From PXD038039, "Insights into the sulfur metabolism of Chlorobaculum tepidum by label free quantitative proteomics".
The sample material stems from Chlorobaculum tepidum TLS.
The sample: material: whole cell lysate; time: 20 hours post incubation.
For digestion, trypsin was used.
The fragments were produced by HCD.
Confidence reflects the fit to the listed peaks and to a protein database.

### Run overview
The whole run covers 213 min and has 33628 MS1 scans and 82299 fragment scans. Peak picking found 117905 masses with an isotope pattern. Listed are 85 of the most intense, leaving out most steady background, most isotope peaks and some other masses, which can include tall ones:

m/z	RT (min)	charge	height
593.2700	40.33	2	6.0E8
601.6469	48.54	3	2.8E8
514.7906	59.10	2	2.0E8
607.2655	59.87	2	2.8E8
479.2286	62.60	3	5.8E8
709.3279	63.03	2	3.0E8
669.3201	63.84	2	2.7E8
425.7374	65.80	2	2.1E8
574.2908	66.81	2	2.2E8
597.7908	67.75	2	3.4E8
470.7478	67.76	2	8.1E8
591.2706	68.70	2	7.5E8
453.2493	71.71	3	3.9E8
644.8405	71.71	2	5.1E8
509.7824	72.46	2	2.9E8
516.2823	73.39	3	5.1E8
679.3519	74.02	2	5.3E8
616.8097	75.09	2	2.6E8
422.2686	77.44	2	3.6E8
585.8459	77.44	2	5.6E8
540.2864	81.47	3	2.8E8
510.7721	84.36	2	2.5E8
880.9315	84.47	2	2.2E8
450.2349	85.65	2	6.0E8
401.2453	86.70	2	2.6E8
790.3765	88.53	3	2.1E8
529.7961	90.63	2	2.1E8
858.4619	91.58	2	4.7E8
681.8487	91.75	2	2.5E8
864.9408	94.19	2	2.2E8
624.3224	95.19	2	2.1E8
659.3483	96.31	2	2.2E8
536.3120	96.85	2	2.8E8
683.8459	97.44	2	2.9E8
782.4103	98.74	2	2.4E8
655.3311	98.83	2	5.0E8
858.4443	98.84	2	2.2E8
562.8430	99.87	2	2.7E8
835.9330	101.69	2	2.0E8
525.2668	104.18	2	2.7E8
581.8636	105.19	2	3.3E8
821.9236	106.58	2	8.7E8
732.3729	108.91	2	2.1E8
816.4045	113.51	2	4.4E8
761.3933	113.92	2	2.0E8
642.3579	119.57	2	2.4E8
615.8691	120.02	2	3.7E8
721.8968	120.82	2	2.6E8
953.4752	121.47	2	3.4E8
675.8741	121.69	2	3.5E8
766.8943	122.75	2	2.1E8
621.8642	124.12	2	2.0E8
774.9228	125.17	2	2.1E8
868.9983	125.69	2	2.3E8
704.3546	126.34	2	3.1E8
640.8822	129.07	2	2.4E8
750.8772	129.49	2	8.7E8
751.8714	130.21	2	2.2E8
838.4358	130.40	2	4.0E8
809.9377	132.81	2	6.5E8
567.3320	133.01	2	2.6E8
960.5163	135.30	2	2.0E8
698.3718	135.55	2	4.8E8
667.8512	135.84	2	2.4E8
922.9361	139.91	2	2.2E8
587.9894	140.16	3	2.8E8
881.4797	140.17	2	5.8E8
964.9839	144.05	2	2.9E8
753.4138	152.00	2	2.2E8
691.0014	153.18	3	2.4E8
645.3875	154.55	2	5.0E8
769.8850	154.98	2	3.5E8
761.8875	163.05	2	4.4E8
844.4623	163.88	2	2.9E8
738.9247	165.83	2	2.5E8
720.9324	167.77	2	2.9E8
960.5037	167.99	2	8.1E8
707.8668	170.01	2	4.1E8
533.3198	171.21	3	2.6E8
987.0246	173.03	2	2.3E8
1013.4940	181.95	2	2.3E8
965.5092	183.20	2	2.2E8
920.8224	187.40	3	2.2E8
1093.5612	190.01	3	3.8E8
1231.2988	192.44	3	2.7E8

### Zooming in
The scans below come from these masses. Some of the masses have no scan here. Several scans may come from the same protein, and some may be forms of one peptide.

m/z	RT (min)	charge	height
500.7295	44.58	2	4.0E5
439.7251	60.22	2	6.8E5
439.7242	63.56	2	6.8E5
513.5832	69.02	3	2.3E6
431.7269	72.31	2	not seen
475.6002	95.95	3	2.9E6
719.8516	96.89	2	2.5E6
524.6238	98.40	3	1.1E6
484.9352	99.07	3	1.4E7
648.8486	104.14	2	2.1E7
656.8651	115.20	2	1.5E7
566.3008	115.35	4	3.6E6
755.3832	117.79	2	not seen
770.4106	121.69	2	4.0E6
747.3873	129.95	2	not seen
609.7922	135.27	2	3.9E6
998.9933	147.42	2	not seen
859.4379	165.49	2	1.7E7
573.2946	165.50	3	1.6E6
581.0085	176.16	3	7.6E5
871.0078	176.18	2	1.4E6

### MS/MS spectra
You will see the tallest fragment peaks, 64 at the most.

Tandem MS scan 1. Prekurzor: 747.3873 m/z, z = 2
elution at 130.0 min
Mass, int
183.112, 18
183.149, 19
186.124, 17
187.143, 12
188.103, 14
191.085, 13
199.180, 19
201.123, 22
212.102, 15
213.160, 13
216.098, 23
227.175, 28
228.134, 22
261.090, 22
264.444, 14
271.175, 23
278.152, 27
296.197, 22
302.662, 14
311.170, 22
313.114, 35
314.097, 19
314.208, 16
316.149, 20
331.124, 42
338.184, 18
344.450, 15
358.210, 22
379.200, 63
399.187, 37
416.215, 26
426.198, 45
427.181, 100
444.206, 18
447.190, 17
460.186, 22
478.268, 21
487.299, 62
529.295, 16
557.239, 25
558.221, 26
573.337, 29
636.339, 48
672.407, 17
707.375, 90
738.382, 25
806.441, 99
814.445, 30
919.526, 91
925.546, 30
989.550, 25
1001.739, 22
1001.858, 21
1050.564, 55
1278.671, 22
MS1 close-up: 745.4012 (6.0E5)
Hits: {"QSDLMIVAGTVTMK": 0.99}
Fragment assignments: internal TV-H2O = 183.112, a(2) = 188.103, internal TV = 201.123, internal IV = 213.160, b(2) = 216.098, internal VAG = 228.134, y(2) = 278.152, b(3)-H2O = 313.114, b(3)-NH3 = 314.097, internal SDL = 316.149, b(3) = 331.124, y(3) = 379.200, a(4) = 416.215, b(4)-H2O = 426.198, b(4)-NH3 = 427.181, b(4) = 444.206, internal SDLM = 447.190, y(4) = 478.268, b(5)-H2O = 557.239, b(5)-NH3 = 558.221, y(6) = 636.339, y(7) = 707.375, precursor-H2O++ = 738.382, y(8) = 806.441, y(9) = 919.526, y(10) = 1050.564, y(12) = 1278.671

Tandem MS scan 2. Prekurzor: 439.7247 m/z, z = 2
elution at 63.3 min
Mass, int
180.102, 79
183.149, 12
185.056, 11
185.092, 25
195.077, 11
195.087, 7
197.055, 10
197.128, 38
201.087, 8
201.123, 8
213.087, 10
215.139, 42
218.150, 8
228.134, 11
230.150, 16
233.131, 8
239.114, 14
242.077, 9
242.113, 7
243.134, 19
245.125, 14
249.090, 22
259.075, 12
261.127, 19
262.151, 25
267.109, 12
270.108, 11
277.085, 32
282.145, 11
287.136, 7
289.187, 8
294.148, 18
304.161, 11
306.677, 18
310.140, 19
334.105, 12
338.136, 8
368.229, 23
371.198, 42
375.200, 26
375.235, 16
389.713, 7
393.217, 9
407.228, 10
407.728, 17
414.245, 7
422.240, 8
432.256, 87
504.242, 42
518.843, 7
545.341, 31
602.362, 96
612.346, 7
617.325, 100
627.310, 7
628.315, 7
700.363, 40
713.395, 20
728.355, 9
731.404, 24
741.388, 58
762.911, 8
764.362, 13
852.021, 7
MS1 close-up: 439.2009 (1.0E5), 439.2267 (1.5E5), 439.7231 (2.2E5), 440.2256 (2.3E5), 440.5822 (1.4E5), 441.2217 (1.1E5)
Hits: {"M(ox)EGLGISR": 0.99}
Fragment assignments: b(2)-CH4SO = 213.087, internal GLG = 228.134, y(2)-NH3 = 245.125, a(2) = 249.090, b(2)-H2O = 259.075, y(2) = 262.151, b(3)-CH4SO = 270.108, b(2) = 277.085, b(3) = 334.105, y(3) = 375.235, precursor-CH4SO++ = 407.728, y(4)-H2O = 414.245, y(4) = 432.256, y(5) = 545.341, y(6) = 602.362, y(7)-H2O = 713.395, y(7) = 731.404
Probably co-isolated: LM(ox)LEAER, charge 2, m/z 439.23; its peaks: b(2) = 261.127, y(2) = 304.161, y(3) = 375.200, y(4) = 504.242, y(5) = 617.325, y(6) = 764.362

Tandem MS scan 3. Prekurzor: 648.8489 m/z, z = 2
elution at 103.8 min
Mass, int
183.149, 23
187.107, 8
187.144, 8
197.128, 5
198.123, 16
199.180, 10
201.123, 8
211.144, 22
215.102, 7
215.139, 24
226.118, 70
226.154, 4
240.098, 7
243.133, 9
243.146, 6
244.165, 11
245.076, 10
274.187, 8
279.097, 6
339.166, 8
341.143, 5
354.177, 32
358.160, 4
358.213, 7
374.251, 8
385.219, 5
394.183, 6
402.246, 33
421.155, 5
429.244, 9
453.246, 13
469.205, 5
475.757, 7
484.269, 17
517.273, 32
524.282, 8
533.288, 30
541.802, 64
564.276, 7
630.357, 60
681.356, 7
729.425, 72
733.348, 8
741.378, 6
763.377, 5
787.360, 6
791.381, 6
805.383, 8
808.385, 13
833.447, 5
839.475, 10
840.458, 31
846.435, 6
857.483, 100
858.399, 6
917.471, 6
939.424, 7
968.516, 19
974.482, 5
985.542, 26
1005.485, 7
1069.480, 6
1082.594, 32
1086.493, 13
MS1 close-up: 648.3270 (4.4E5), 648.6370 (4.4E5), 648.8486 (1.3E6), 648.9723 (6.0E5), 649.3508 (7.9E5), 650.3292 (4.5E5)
Hits: {"VDPQQVIDQVR": 0.99}
Fragment assignments: a(2) = 187.107, internal PQ-CO = 198.123, b(2) = 215.102, internal PQ = 226.118, y(2) = 274.187, internal DPQ = 341.143, internal PQQ = 354.177, y(3)-NH3 = 385.219, y(3) = 402.246, y(7)++ = 429.244, internal PQQV = 453.246, internal DPQQ = 469.205, y(8)-H2O++ = 484.269, y(4) = 517.273, y(9)-NH3++ = 533.288, y(9)++ = 541.802, y(5) = 630.357, internal PQQVID = 681.356, y(6) = 729.425, y(7)-H2O = 839.475, y(7)-NH3 = 840.458, y(7) = 857.483, y(8)-NH3 = 968.516, y(8) = 985.542, y(9) = 1082.594

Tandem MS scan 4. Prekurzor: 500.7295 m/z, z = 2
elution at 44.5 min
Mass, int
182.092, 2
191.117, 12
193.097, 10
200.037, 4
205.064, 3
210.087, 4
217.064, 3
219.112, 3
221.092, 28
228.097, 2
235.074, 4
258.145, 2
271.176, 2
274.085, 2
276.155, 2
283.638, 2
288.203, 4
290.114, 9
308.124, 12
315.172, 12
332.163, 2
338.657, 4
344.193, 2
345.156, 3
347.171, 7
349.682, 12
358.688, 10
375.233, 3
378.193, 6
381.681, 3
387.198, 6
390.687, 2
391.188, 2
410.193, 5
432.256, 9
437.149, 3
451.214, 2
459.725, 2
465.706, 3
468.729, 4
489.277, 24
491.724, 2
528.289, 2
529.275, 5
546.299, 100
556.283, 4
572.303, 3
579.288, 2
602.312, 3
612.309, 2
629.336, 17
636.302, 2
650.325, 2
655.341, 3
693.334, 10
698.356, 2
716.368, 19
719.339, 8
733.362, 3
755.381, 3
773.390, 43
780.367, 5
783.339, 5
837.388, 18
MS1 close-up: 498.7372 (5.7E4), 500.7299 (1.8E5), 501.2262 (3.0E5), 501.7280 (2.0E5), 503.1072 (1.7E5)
Hits: unassigned

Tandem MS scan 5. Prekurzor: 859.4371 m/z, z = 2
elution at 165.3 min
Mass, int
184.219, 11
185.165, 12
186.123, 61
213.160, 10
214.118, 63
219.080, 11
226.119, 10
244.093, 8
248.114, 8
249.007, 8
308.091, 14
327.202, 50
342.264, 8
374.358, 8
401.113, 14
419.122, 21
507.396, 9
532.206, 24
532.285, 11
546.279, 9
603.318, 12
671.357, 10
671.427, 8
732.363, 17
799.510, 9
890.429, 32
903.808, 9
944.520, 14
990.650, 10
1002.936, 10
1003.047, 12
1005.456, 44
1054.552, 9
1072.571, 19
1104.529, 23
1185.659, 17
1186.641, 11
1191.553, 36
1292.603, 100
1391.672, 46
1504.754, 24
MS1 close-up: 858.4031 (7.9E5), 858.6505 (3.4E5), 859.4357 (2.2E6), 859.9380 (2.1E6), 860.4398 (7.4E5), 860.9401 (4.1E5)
Hits: {"NVLVTSVDNVMNWAR": 0.99}
Fragment assignments: internal VL-CO = 185.165, a(2) = 186.123, internal VL = 213.160, b(2) = 214.118, b(3) = 327.202, y(4) = 546.279, y(7) = 890.429, y(8) = 1005.456, y(9) = 1104.529, y(10) = 1191.553, y(11) = 1292.603, y(12) = 1391.672, y(13) = 1504.754

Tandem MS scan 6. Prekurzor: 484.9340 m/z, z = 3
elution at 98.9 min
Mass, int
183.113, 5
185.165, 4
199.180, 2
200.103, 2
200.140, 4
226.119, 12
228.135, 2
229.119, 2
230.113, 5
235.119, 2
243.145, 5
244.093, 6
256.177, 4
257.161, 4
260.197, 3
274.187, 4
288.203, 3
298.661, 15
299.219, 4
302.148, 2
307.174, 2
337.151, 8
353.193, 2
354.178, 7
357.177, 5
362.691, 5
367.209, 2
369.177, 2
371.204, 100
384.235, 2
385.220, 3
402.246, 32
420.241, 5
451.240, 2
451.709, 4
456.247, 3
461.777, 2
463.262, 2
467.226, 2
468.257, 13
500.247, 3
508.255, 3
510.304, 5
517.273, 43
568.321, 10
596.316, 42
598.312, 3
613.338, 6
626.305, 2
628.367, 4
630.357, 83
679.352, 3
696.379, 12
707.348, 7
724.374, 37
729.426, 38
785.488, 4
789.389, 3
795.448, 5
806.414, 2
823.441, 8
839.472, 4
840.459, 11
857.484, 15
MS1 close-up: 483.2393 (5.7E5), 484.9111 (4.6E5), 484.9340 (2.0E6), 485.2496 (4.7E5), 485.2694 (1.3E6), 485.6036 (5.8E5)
Against scan 3, this peptide measures about 156.10 Da heavier. The peaks in common include scan 3's y(2), y(3), y(4), y(5), y(6) and y(7). Shifted by that mass: that scan's b(2) to 371.204 (b(3) here).
Hits: {"RVDPQQVIDQVR": 0.99}
Fragment assignments: internal QV-CO = 200.140, b(4)-NH3++ = 226.119, internal QV = 228.135, internal ID = 229.119, internal DQ = 244.093, b(2) = 256.177, y(2)-NH3 = 257.161, y(2) = 274.187, b(5)++ = 298.661, b(3)-H2O = 353.193, b(3)-NH3 = 354.178, internal IDQ = 357.177, b(6)++ = 362.691, b(3) = 371.204, y(3)-H2O = 384.235, y(3)-NH3 = 385.220, y(3) = 402.246, y(7)-H2O++ = 420.241, internal QVID = 456.247, b(4) = 468.257, y(4)-NH3 = 500.247, y(4) = 517.273, a(5) = 568.321, b(5) = 596.316, y(5) = 630.357, a(6) = 696.379, b(6)-NH3 = 707.348, b(6) = 724.374, y(6) = 729.426, a(7) = 795.448, b(7)-NH3 = 806.414, b(7) = 823.441, y(7)-H2O = 839.472, y(7)-NH3 = 840.459, y(7) = 857.484

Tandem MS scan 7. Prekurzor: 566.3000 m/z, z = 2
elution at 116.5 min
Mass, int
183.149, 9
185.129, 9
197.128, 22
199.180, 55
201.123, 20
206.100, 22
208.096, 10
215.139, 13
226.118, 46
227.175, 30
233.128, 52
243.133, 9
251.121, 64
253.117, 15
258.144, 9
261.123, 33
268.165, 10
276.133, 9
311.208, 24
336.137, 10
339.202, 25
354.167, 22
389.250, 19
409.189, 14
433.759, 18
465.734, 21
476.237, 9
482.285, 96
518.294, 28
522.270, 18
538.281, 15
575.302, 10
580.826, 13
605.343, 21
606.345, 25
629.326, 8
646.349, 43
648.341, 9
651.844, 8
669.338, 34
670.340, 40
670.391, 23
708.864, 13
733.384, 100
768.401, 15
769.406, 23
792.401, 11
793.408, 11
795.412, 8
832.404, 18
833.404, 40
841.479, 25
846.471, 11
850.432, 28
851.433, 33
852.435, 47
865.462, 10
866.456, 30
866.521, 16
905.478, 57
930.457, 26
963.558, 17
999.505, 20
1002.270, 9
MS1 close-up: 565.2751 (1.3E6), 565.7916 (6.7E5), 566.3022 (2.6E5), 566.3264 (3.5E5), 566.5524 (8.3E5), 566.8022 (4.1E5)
Hits: unidentified
Several fragments fit a peptide of similar m/z: MFGFAVEAEK, charge 2, m/z 564.77; its peaks: b(3) = 336.137, y(4) = 476.237, y(5) = 575.302, y(7) = 793.408, y(8) = 850.432

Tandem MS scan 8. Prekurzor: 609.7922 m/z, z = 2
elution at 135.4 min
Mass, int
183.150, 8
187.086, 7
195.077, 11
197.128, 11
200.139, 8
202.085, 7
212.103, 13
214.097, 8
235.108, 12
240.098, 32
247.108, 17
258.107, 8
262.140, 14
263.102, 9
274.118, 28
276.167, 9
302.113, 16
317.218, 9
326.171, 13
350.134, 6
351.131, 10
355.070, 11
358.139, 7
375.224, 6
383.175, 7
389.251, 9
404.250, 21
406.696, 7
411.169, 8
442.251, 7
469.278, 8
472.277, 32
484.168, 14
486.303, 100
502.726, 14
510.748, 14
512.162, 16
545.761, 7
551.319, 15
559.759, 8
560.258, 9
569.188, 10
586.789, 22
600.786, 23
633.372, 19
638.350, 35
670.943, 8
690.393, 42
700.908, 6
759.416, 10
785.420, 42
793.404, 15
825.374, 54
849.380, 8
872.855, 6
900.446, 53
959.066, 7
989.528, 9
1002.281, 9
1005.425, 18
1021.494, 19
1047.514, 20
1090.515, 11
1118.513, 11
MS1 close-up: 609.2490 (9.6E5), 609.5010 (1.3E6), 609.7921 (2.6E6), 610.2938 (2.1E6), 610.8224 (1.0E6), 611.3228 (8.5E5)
Hits: {"GNFDFSFSGLK": 0.99}
Fragment assignments: b(3)-NH3 = 302.113, y(3) = 317.218, internal DFS = 350.134, y(4) = 404.250, y(5) = 551.319, precursor-H2O++ = 600.786, y(6) = 638.350, y(7) = 785.420, y(8) = 900.446, y(9) = 1047.514

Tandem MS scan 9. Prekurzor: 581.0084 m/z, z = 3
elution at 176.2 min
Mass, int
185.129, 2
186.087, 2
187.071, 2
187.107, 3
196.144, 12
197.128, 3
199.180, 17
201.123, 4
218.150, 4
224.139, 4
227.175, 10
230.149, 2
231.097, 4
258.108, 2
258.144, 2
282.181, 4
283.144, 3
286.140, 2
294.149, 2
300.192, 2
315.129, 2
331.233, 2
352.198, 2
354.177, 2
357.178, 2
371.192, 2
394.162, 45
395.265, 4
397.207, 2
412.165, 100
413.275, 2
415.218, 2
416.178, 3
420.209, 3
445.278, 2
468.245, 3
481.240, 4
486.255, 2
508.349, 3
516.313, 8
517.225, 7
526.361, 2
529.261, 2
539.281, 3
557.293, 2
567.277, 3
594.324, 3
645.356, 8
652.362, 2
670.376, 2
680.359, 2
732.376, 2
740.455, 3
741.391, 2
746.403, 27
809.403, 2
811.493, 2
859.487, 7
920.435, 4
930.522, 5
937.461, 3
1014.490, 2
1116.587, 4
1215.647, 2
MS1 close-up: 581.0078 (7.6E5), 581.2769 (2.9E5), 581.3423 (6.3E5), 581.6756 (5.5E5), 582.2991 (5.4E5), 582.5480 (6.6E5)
Hits: {"LIVSIVDAAITEANIAK": 0.99}
Fragment assignments: a(2) = 199.180, y(2)-NH3 = 201.123, y(2) = 218.150, b(2) = 227.175, internal DAA = 258.108, internal IVS-H2O = 282.181, internal VDA = 286.140, internal IVS = 300.192, internal EAN = 315.129, y(3) = 331.233, internal VDAA = 357.178, internal DAAI = 371.192, b(4)-H2O = 395.265, b(4) = 413.275, internal SIVD = 415.218, internal TEAN = 416.178, y(4) = 445.278, b(5)-H2O = 508.349, y(5) = 516.313, b(5) = 526.361, y(6) = 645.356, b(7) = 740.455, y(7) = 746.403, b(8) = 811.493, y(8) = 859.487, y(9) = 930.522, y(11) = 1116.587, y(12) = 1215.647

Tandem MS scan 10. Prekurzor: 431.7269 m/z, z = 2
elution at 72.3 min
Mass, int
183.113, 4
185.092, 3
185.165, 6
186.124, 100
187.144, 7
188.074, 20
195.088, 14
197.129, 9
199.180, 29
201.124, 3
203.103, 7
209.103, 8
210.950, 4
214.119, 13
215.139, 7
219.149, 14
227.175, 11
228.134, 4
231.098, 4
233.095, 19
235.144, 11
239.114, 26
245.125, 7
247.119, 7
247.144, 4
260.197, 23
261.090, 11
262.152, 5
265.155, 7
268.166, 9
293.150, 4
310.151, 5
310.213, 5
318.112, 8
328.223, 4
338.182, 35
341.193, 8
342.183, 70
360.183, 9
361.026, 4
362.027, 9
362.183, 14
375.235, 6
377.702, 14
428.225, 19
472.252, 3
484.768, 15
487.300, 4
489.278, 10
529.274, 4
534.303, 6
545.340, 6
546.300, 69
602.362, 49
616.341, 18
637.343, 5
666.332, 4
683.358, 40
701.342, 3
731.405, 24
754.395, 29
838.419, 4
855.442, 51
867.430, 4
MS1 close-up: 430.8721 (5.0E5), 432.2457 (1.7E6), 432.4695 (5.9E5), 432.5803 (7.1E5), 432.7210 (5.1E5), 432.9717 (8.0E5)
Compared with scan 2, this peptide measures about 16.00 Da lighter. Recurring here: scan 2's y(2), y(3), y(5), y(6) and y(7). Moved by the same mass: that scan's b(2) to 261.090, b(3) to 318.112.
Hits: {"MEGLGISR": 0.90}
Fragment assignments: a(2) = 233.095, y(2)-NH3 = 245.125, b(2) = 261.090, y(2) = 262.152, b(3) = 318.112, y(3) = 375.235, y(5) = 545.340, y(6) = 602.362, y(7) = 731.405
Probably co-isolated: NVIITAHGNSLR, charge 3, m/z 432.25; its peaks: b(2) = 214.119, y(4) = 489.278, y(5) = 546.300, y(6) = 683.358, y(7) = 754.395, y(8) = 855.442

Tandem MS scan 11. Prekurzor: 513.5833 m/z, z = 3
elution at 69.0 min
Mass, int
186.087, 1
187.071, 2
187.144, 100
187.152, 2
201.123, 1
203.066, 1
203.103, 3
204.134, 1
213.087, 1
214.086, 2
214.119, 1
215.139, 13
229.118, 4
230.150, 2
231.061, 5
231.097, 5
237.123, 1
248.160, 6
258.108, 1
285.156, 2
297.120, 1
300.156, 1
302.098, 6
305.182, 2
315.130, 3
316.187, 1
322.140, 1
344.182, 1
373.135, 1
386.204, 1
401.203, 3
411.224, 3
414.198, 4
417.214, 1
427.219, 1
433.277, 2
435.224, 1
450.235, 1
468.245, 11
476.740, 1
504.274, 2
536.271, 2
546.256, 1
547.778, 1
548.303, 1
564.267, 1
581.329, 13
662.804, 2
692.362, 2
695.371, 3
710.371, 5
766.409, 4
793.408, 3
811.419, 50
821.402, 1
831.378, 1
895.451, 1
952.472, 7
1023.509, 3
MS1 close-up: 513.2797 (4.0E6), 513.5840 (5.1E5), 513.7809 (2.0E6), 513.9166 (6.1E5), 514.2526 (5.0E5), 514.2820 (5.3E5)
Hits: {"TIDDAAGEAFDKTGK": 0.99}
Fragment assignments: internal DA = 187.071, a(2) = 187.144, internal ID-CO = 201.123, internal DD-CO = 203.066, y(2) = 204.134, b(2) = 215.139, internal ID = 229.118, internal KT = 230.150, internal DD = 231.061, internal DAA = 258.108, internal DDA = 302.098, y(3) = 305.182, internal DAAG = 315.130, internal DDAA = 373.135, y(4) = 433.277, y(9)++ = 476.740, y(11)++ = 547.778, y(5) = 548.303, y(13)++ = 662.804, y(6) = 695.371, y(7) = 766.409, y(8) = 895.451, y(9) = 952.472, y(10) = 1023.509
Probably co-isolated: TITEIGYTK, charge 2, m/z 513.28; its peaks: y(2) = 248.160, b(3) = 316.187, y(3) = 411.224, y(4) = 468.245, y(5) = 581.329, y(6) = 710.371, y(7) = 811.419

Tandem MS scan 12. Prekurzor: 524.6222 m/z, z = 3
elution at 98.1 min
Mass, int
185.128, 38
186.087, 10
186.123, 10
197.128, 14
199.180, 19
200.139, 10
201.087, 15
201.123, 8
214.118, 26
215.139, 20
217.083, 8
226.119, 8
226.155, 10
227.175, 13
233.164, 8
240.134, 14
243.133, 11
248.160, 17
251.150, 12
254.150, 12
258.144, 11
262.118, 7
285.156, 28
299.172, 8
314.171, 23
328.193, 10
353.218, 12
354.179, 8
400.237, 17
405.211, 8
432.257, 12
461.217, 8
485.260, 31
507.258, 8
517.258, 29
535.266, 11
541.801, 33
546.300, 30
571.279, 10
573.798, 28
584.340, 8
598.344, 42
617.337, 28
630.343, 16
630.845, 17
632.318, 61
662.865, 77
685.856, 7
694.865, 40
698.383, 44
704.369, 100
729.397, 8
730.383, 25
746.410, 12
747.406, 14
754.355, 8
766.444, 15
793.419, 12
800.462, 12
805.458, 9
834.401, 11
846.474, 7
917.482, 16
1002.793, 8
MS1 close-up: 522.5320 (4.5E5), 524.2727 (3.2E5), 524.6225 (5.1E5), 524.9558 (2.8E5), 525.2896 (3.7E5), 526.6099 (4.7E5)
Hits: {"VNAISVAGGVSANSGLR": 0.99}
Fragment assignments: internal AGG = 186.087, a(2) = 186.123, b(2) = 214.118, internal SVA-H2O = 240.134, internal SVA = 258.144, b(3) = 285.156, internal NAI = 299.172, y(4) = 432.257, y(5) = 546.300, b(6) = 584.340, y(6) = 617.337, y(7) = 704.369, y(10) = 917.482

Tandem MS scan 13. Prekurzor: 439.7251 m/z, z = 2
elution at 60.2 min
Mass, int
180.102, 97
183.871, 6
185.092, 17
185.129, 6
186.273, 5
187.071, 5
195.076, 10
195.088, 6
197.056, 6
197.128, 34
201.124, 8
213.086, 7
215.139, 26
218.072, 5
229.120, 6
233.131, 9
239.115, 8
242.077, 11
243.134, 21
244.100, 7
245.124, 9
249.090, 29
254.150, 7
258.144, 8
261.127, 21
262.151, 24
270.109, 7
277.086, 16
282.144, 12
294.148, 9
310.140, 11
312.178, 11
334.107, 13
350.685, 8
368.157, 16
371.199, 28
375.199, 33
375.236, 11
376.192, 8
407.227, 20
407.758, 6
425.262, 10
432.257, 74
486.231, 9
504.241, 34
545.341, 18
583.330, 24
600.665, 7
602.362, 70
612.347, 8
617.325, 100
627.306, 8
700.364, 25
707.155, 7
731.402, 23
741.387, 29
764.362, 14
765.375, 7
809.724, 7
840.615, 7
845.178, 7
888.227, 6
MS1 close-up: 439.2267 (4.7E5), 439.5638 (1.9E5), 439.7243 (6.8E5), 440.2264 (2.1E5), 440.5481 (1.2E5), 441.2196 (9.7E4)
Same precursor as scan 2, but 3 min earlier. The peaks in common include that scan's b(2), b(3), y(2), y(3), y(4), y(5), y(6) and y(7).
Hits: {"M(ox)EGLGISR": 0.99}
Fragment assignments: b(2)-CH4SO = 213.086, y(2)-NH3 = 245.124, a(2) = 249.090, internal GIS = 258.144, y(2) = 262.151, b(3)-CH4SO = 270.109, b(2) = 277.086, b(3) = 334.107, y(3) = 375.236, y(4) = 432.257, y(5) = 545.341, y(6) = 602.362, y(7) = 731.402
Probably co-isolated: LM(ox)LEAER, charge 2, m/z 439.23; its peaks: b(2) = 261.127, y(3) = 375.199, y(4) = 504.241, y(5) = 617.325, y(6) = 764.362

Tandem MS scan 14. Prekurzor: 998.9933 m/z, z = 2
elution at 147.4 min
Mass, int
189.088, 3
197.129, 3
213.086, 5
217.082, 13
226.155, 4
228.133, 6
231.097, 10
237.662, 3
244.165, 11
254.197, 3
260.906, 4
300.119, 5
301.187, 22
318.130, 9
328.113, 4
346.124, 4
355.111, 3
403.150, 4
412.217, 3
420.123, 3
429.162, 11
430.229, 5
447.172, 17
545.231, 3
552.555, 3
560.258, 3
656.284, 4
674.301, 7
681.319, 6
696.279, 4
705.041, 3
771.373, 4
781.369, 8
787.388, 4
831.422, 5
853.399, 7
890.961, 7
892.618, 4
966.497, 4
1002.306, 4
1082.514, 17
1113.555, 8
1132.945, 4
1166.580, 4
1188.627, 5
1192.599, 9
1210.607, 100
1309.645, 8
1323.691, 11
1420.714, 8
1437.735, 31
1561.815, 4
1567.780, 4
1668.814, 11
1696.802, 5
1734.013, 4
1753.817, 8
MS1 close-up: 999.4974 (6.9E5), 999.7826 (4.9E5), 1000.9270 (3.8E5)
Hits: {"QSDLMIVAGTVTMKM(ox)AER": 0.30, "QSDLMIVAGTVTM(ox)KMAER": 0.30}
Fragment assignments, taking the likeliest candidate: internal VAG = 228.133, y(6) = 781.369, b(7) = 787.388, y(9) = 1082.514, y(11)-H2O = 1192.599, y(11) = 1210.607, y(12) = 1309.645

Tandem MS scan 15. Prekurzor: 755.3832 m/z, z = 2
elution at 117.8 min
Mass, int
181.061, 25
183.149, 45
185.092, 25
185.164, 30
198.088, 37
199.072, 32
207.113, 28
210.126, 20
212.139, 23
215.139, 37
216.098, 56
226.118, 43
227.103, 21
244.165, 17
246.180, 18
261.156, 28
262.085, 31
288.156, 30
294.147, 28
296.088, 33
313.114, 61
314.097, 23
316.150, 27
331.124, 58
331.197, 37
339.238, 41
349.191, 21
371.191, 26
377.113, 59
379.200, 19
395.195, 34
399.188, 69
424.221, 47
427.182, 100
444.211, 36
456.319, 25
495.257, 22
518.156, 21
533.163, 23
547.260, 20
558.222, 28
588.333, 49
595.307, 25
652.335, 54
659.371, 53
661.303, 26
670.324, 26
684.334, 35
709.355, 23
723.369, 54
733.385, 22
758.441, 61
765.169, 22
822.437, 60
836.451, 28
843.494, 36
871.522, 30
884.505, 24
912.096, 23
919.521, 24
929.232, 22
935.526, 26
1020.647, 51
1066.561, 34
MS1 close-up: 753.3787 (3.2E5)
Relative to scan 1, this peptide measures about 15.99 Da heavier. Recurring here: that scan's b(2), b(3) and b(4). Shifted by that mass: that scan's y(2) to 294.147, y(3) to 395.195, y(6) to 652.335, y(7) to 723.369, y(8) to 822.437.
Hits: {"QSDLMIVAGTVTM(ox)K": 0.99}
Fragment assignments: b(2)-H2O = 198.088, b(2)-NH3 = 199.072, b(2) = 216.098, y(2) = 294.147, b(3)-H2O = 313.114, b(3)-NH3 = 314.097, internal SDL = 316.150, b(3) = 331.124, y(3)-CH4SO = 331.197, y(3) = 395.195, b(4)-NH3 = 427.182, b(4) = 444.211, b(5)-NH3 = 558.222, y(6)-CH4SO = 588.333, y(5) = 595.307, y(6) = 652.335, y(7)-CH4SO = 659.371, b(6)-H2O = 670.324, y(7) = 723.369, y(8)-CH4SO = 758.441, y(8) = 822.437, y(9)-CH4SO = 871.522, y(9) = 935.526, y(10) = 1066.561

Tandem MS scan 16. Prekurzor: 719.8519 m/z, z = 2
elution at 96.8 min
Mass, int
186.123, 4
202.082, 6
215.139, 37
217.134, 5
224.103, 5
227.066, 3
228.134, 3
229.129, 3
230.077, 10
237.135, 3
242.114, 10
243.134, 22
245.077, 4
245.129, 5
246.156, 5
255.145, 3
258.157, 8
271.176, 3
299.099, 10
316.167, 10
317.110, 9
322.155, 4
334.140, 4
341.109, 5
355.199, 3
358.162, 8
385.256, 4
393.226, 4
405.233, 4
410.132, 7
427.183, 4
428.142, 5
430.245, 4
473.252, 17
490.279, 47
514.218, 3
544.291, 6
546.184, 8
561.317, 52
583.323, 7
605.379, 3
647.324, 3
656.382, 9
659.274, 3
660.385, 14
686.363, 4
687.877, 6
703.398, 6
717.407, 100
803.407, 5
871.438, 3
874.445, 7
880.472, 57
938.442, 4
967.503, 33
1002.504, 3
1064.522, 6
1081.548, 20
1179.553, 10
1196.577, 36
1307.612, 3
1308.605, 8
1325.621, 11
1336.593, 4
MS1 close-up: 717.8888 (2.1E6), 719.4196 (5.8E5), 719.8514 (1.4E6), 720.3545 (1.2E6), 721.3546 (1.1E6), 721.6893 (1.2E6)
Hits: {"IEDNSYGVAPFAR": 0.99}
Fragment assignments: internal NS = 202.082, a(2) = 215.139, internal PF-CO = 217.134, internal ED-H2O = 227.066, internal GVA = 228.134, y(2)-NH3 = 229.129, internal DN = 230.077, b(2) = 243.134, internal ED = 245.077, internal PF = 245.129, y(2) = 246.156, internal DNS-H2O = 299.099, internal APF = 316.167, internal DNS = 317.110, b(3) = 358.162, y(3) = 393.226, y(4)-NH3 = 473.252, y(4) = 490.279, y(5)-NH3 = 544.291, y(5) = 561.317, y(6) = 660.385, y(7) = 717.407, y(8) = 880.472, y(9) = 967.503, y(10)-NH3 = 1064.522, y(10) = 1081.548, y(11)-NH3 = 1179.553, y(11) = 1196.577, y(12)-H2O = 1307.612, y(12) = 1325.621

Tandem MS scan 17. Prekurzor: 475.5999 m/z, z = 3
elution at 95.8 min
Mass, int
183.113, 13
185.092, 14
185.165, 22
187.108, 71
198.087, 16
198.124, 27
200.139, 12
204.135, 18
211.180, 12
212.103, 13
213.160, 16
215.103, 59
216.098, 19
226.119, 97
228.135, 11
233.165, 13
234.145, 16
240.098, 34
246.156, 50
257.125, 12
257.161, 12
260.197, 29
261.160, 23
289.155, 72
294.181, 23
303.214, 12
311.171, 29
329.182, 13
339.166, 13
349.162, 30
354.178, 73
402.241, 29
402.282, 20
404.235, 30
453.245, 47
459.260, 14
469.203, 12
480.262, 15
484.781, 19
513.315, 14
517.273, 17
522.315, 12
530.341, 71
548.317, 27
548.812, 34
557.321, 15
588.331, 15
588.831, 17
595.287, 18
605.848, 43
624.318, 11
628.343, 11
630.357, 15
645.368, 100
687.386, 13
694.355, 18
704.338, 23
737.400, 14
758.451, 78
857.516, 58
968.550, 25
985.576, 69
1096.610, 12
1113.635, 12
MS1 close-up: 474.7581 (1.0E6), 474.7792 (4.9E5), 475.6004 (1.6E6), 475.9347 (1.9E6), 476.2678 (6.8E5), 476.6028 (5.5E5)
Against scan 3, the neutral mass is about 128.09 Da heavier. Shared peaks include scan 3's b(2). Moved by the same mass: scan 3's y(2) to 402.282 (y(3) here), y(3) to 530.341 (y(4) here), y(4) to 645.368 (y(5) here), y(5) to 758.451 (y(6) here), y(6) to 857.516 (y(7) here).
Hits: {"VDPQQVIDQVRK": 0.99}
Fragment assignments: internal VI-CO = 185.165, a(2) = 187.108, internal PQ-CO = 198.124, internal QV-CO = 200.139, internal VI = 213.160, b(2) = 215.103, internal PQ = 226.119, internal QV = 228.135, internal QQ = 257.125, y(4)-NH3++ = 257.161, y(2) = 303.214, internal PQQ = 354.178, y(3) = 402.282, y(10)+++ = 404.235, internal PQQV = 453.245, internal DPQQ = 469.203, y(8)-NH3++ = 484.781, y(4)-NH3 = 513.315, y(4) = 530.341, y(9)-H2O++ = 548.317, y(9)-NH3++ = 548.812, y(9)++ = 557.321, y(10)++ = 605.848, y(5)-NH3 = 628.343, y(5) = 645.368, y(6) = 758.451, y(7) = 857.516, y(8)-NH3 = 968.550, y(8) = 985.576, y(9)-NH3 = 1096.610, y(9) = 1113.635

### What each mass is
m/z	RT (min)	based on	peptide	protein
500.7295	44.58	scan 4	unassigned	-
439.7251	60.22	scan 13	M(ox)EGLGISR	nuoB
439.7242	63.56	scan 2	M(ox)EGLGISR	nuoB
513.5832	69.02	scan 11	TIDDAAGEAFDKTGK	tsaD
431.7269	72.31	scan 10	MEGLGISR	nuoB
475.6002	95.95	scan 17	VDPQQVIDQVRK	nuoB
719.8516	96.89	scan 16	IEDNSYGVAPFAR	tsaD
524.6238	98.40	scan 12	VNAISVAGGVSANSGLR	tsaD
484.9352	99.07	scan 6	RVDPQQVIDQVR	nuoB
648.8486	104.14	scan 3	VDPQQVIDQVR	nuoB
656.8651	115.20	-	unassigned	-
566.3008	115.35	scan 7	unassigned	-
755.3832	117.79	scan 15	QSDLMIVAGTVTM(ox)K	nuoB
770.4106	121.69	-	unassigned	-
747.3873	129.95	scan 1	QSDLMIVAGTVTMK	nuoB
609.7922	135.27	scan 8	GNFDFSFSGLK	tsaD
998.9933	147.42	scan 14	QSDLMIVAGTVTMKM(ox)AER (only a guess)	nuoB, if the peptide is right
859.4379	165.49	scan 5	NVLVTSVDNVMNWAR	nuoB
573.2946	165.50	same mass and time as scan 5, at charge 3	NVLVTSVDNVMNWAR	nuoB
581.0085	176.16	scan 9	LIVSIVDAAITEANIAK	tsaD
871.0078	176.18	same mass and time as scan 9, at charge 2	LIVSIVDAAITEANIAK	tsaD

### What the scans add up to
- Scans 1, 2, 3, 5, 6, 10, 13, 15 and 17: 6 peptides of NADH-quinone oxidoreductase subunit B (nuoB, Q8KEC2). These scans cover residues 12-26, 67-80, 155-162 and 173-185 of its 189 residues. Scan 14 may belong here too.
- Scans 8, 9, 11, 12 and 16: 5 peptides of tRNA N6-adenosine threonylcarbamoyltransferase (tsaD, Q8KGA4). These scans cover residues 52-68, 159-173, 215-225, 272-288 and 332-344 of its 353 residues.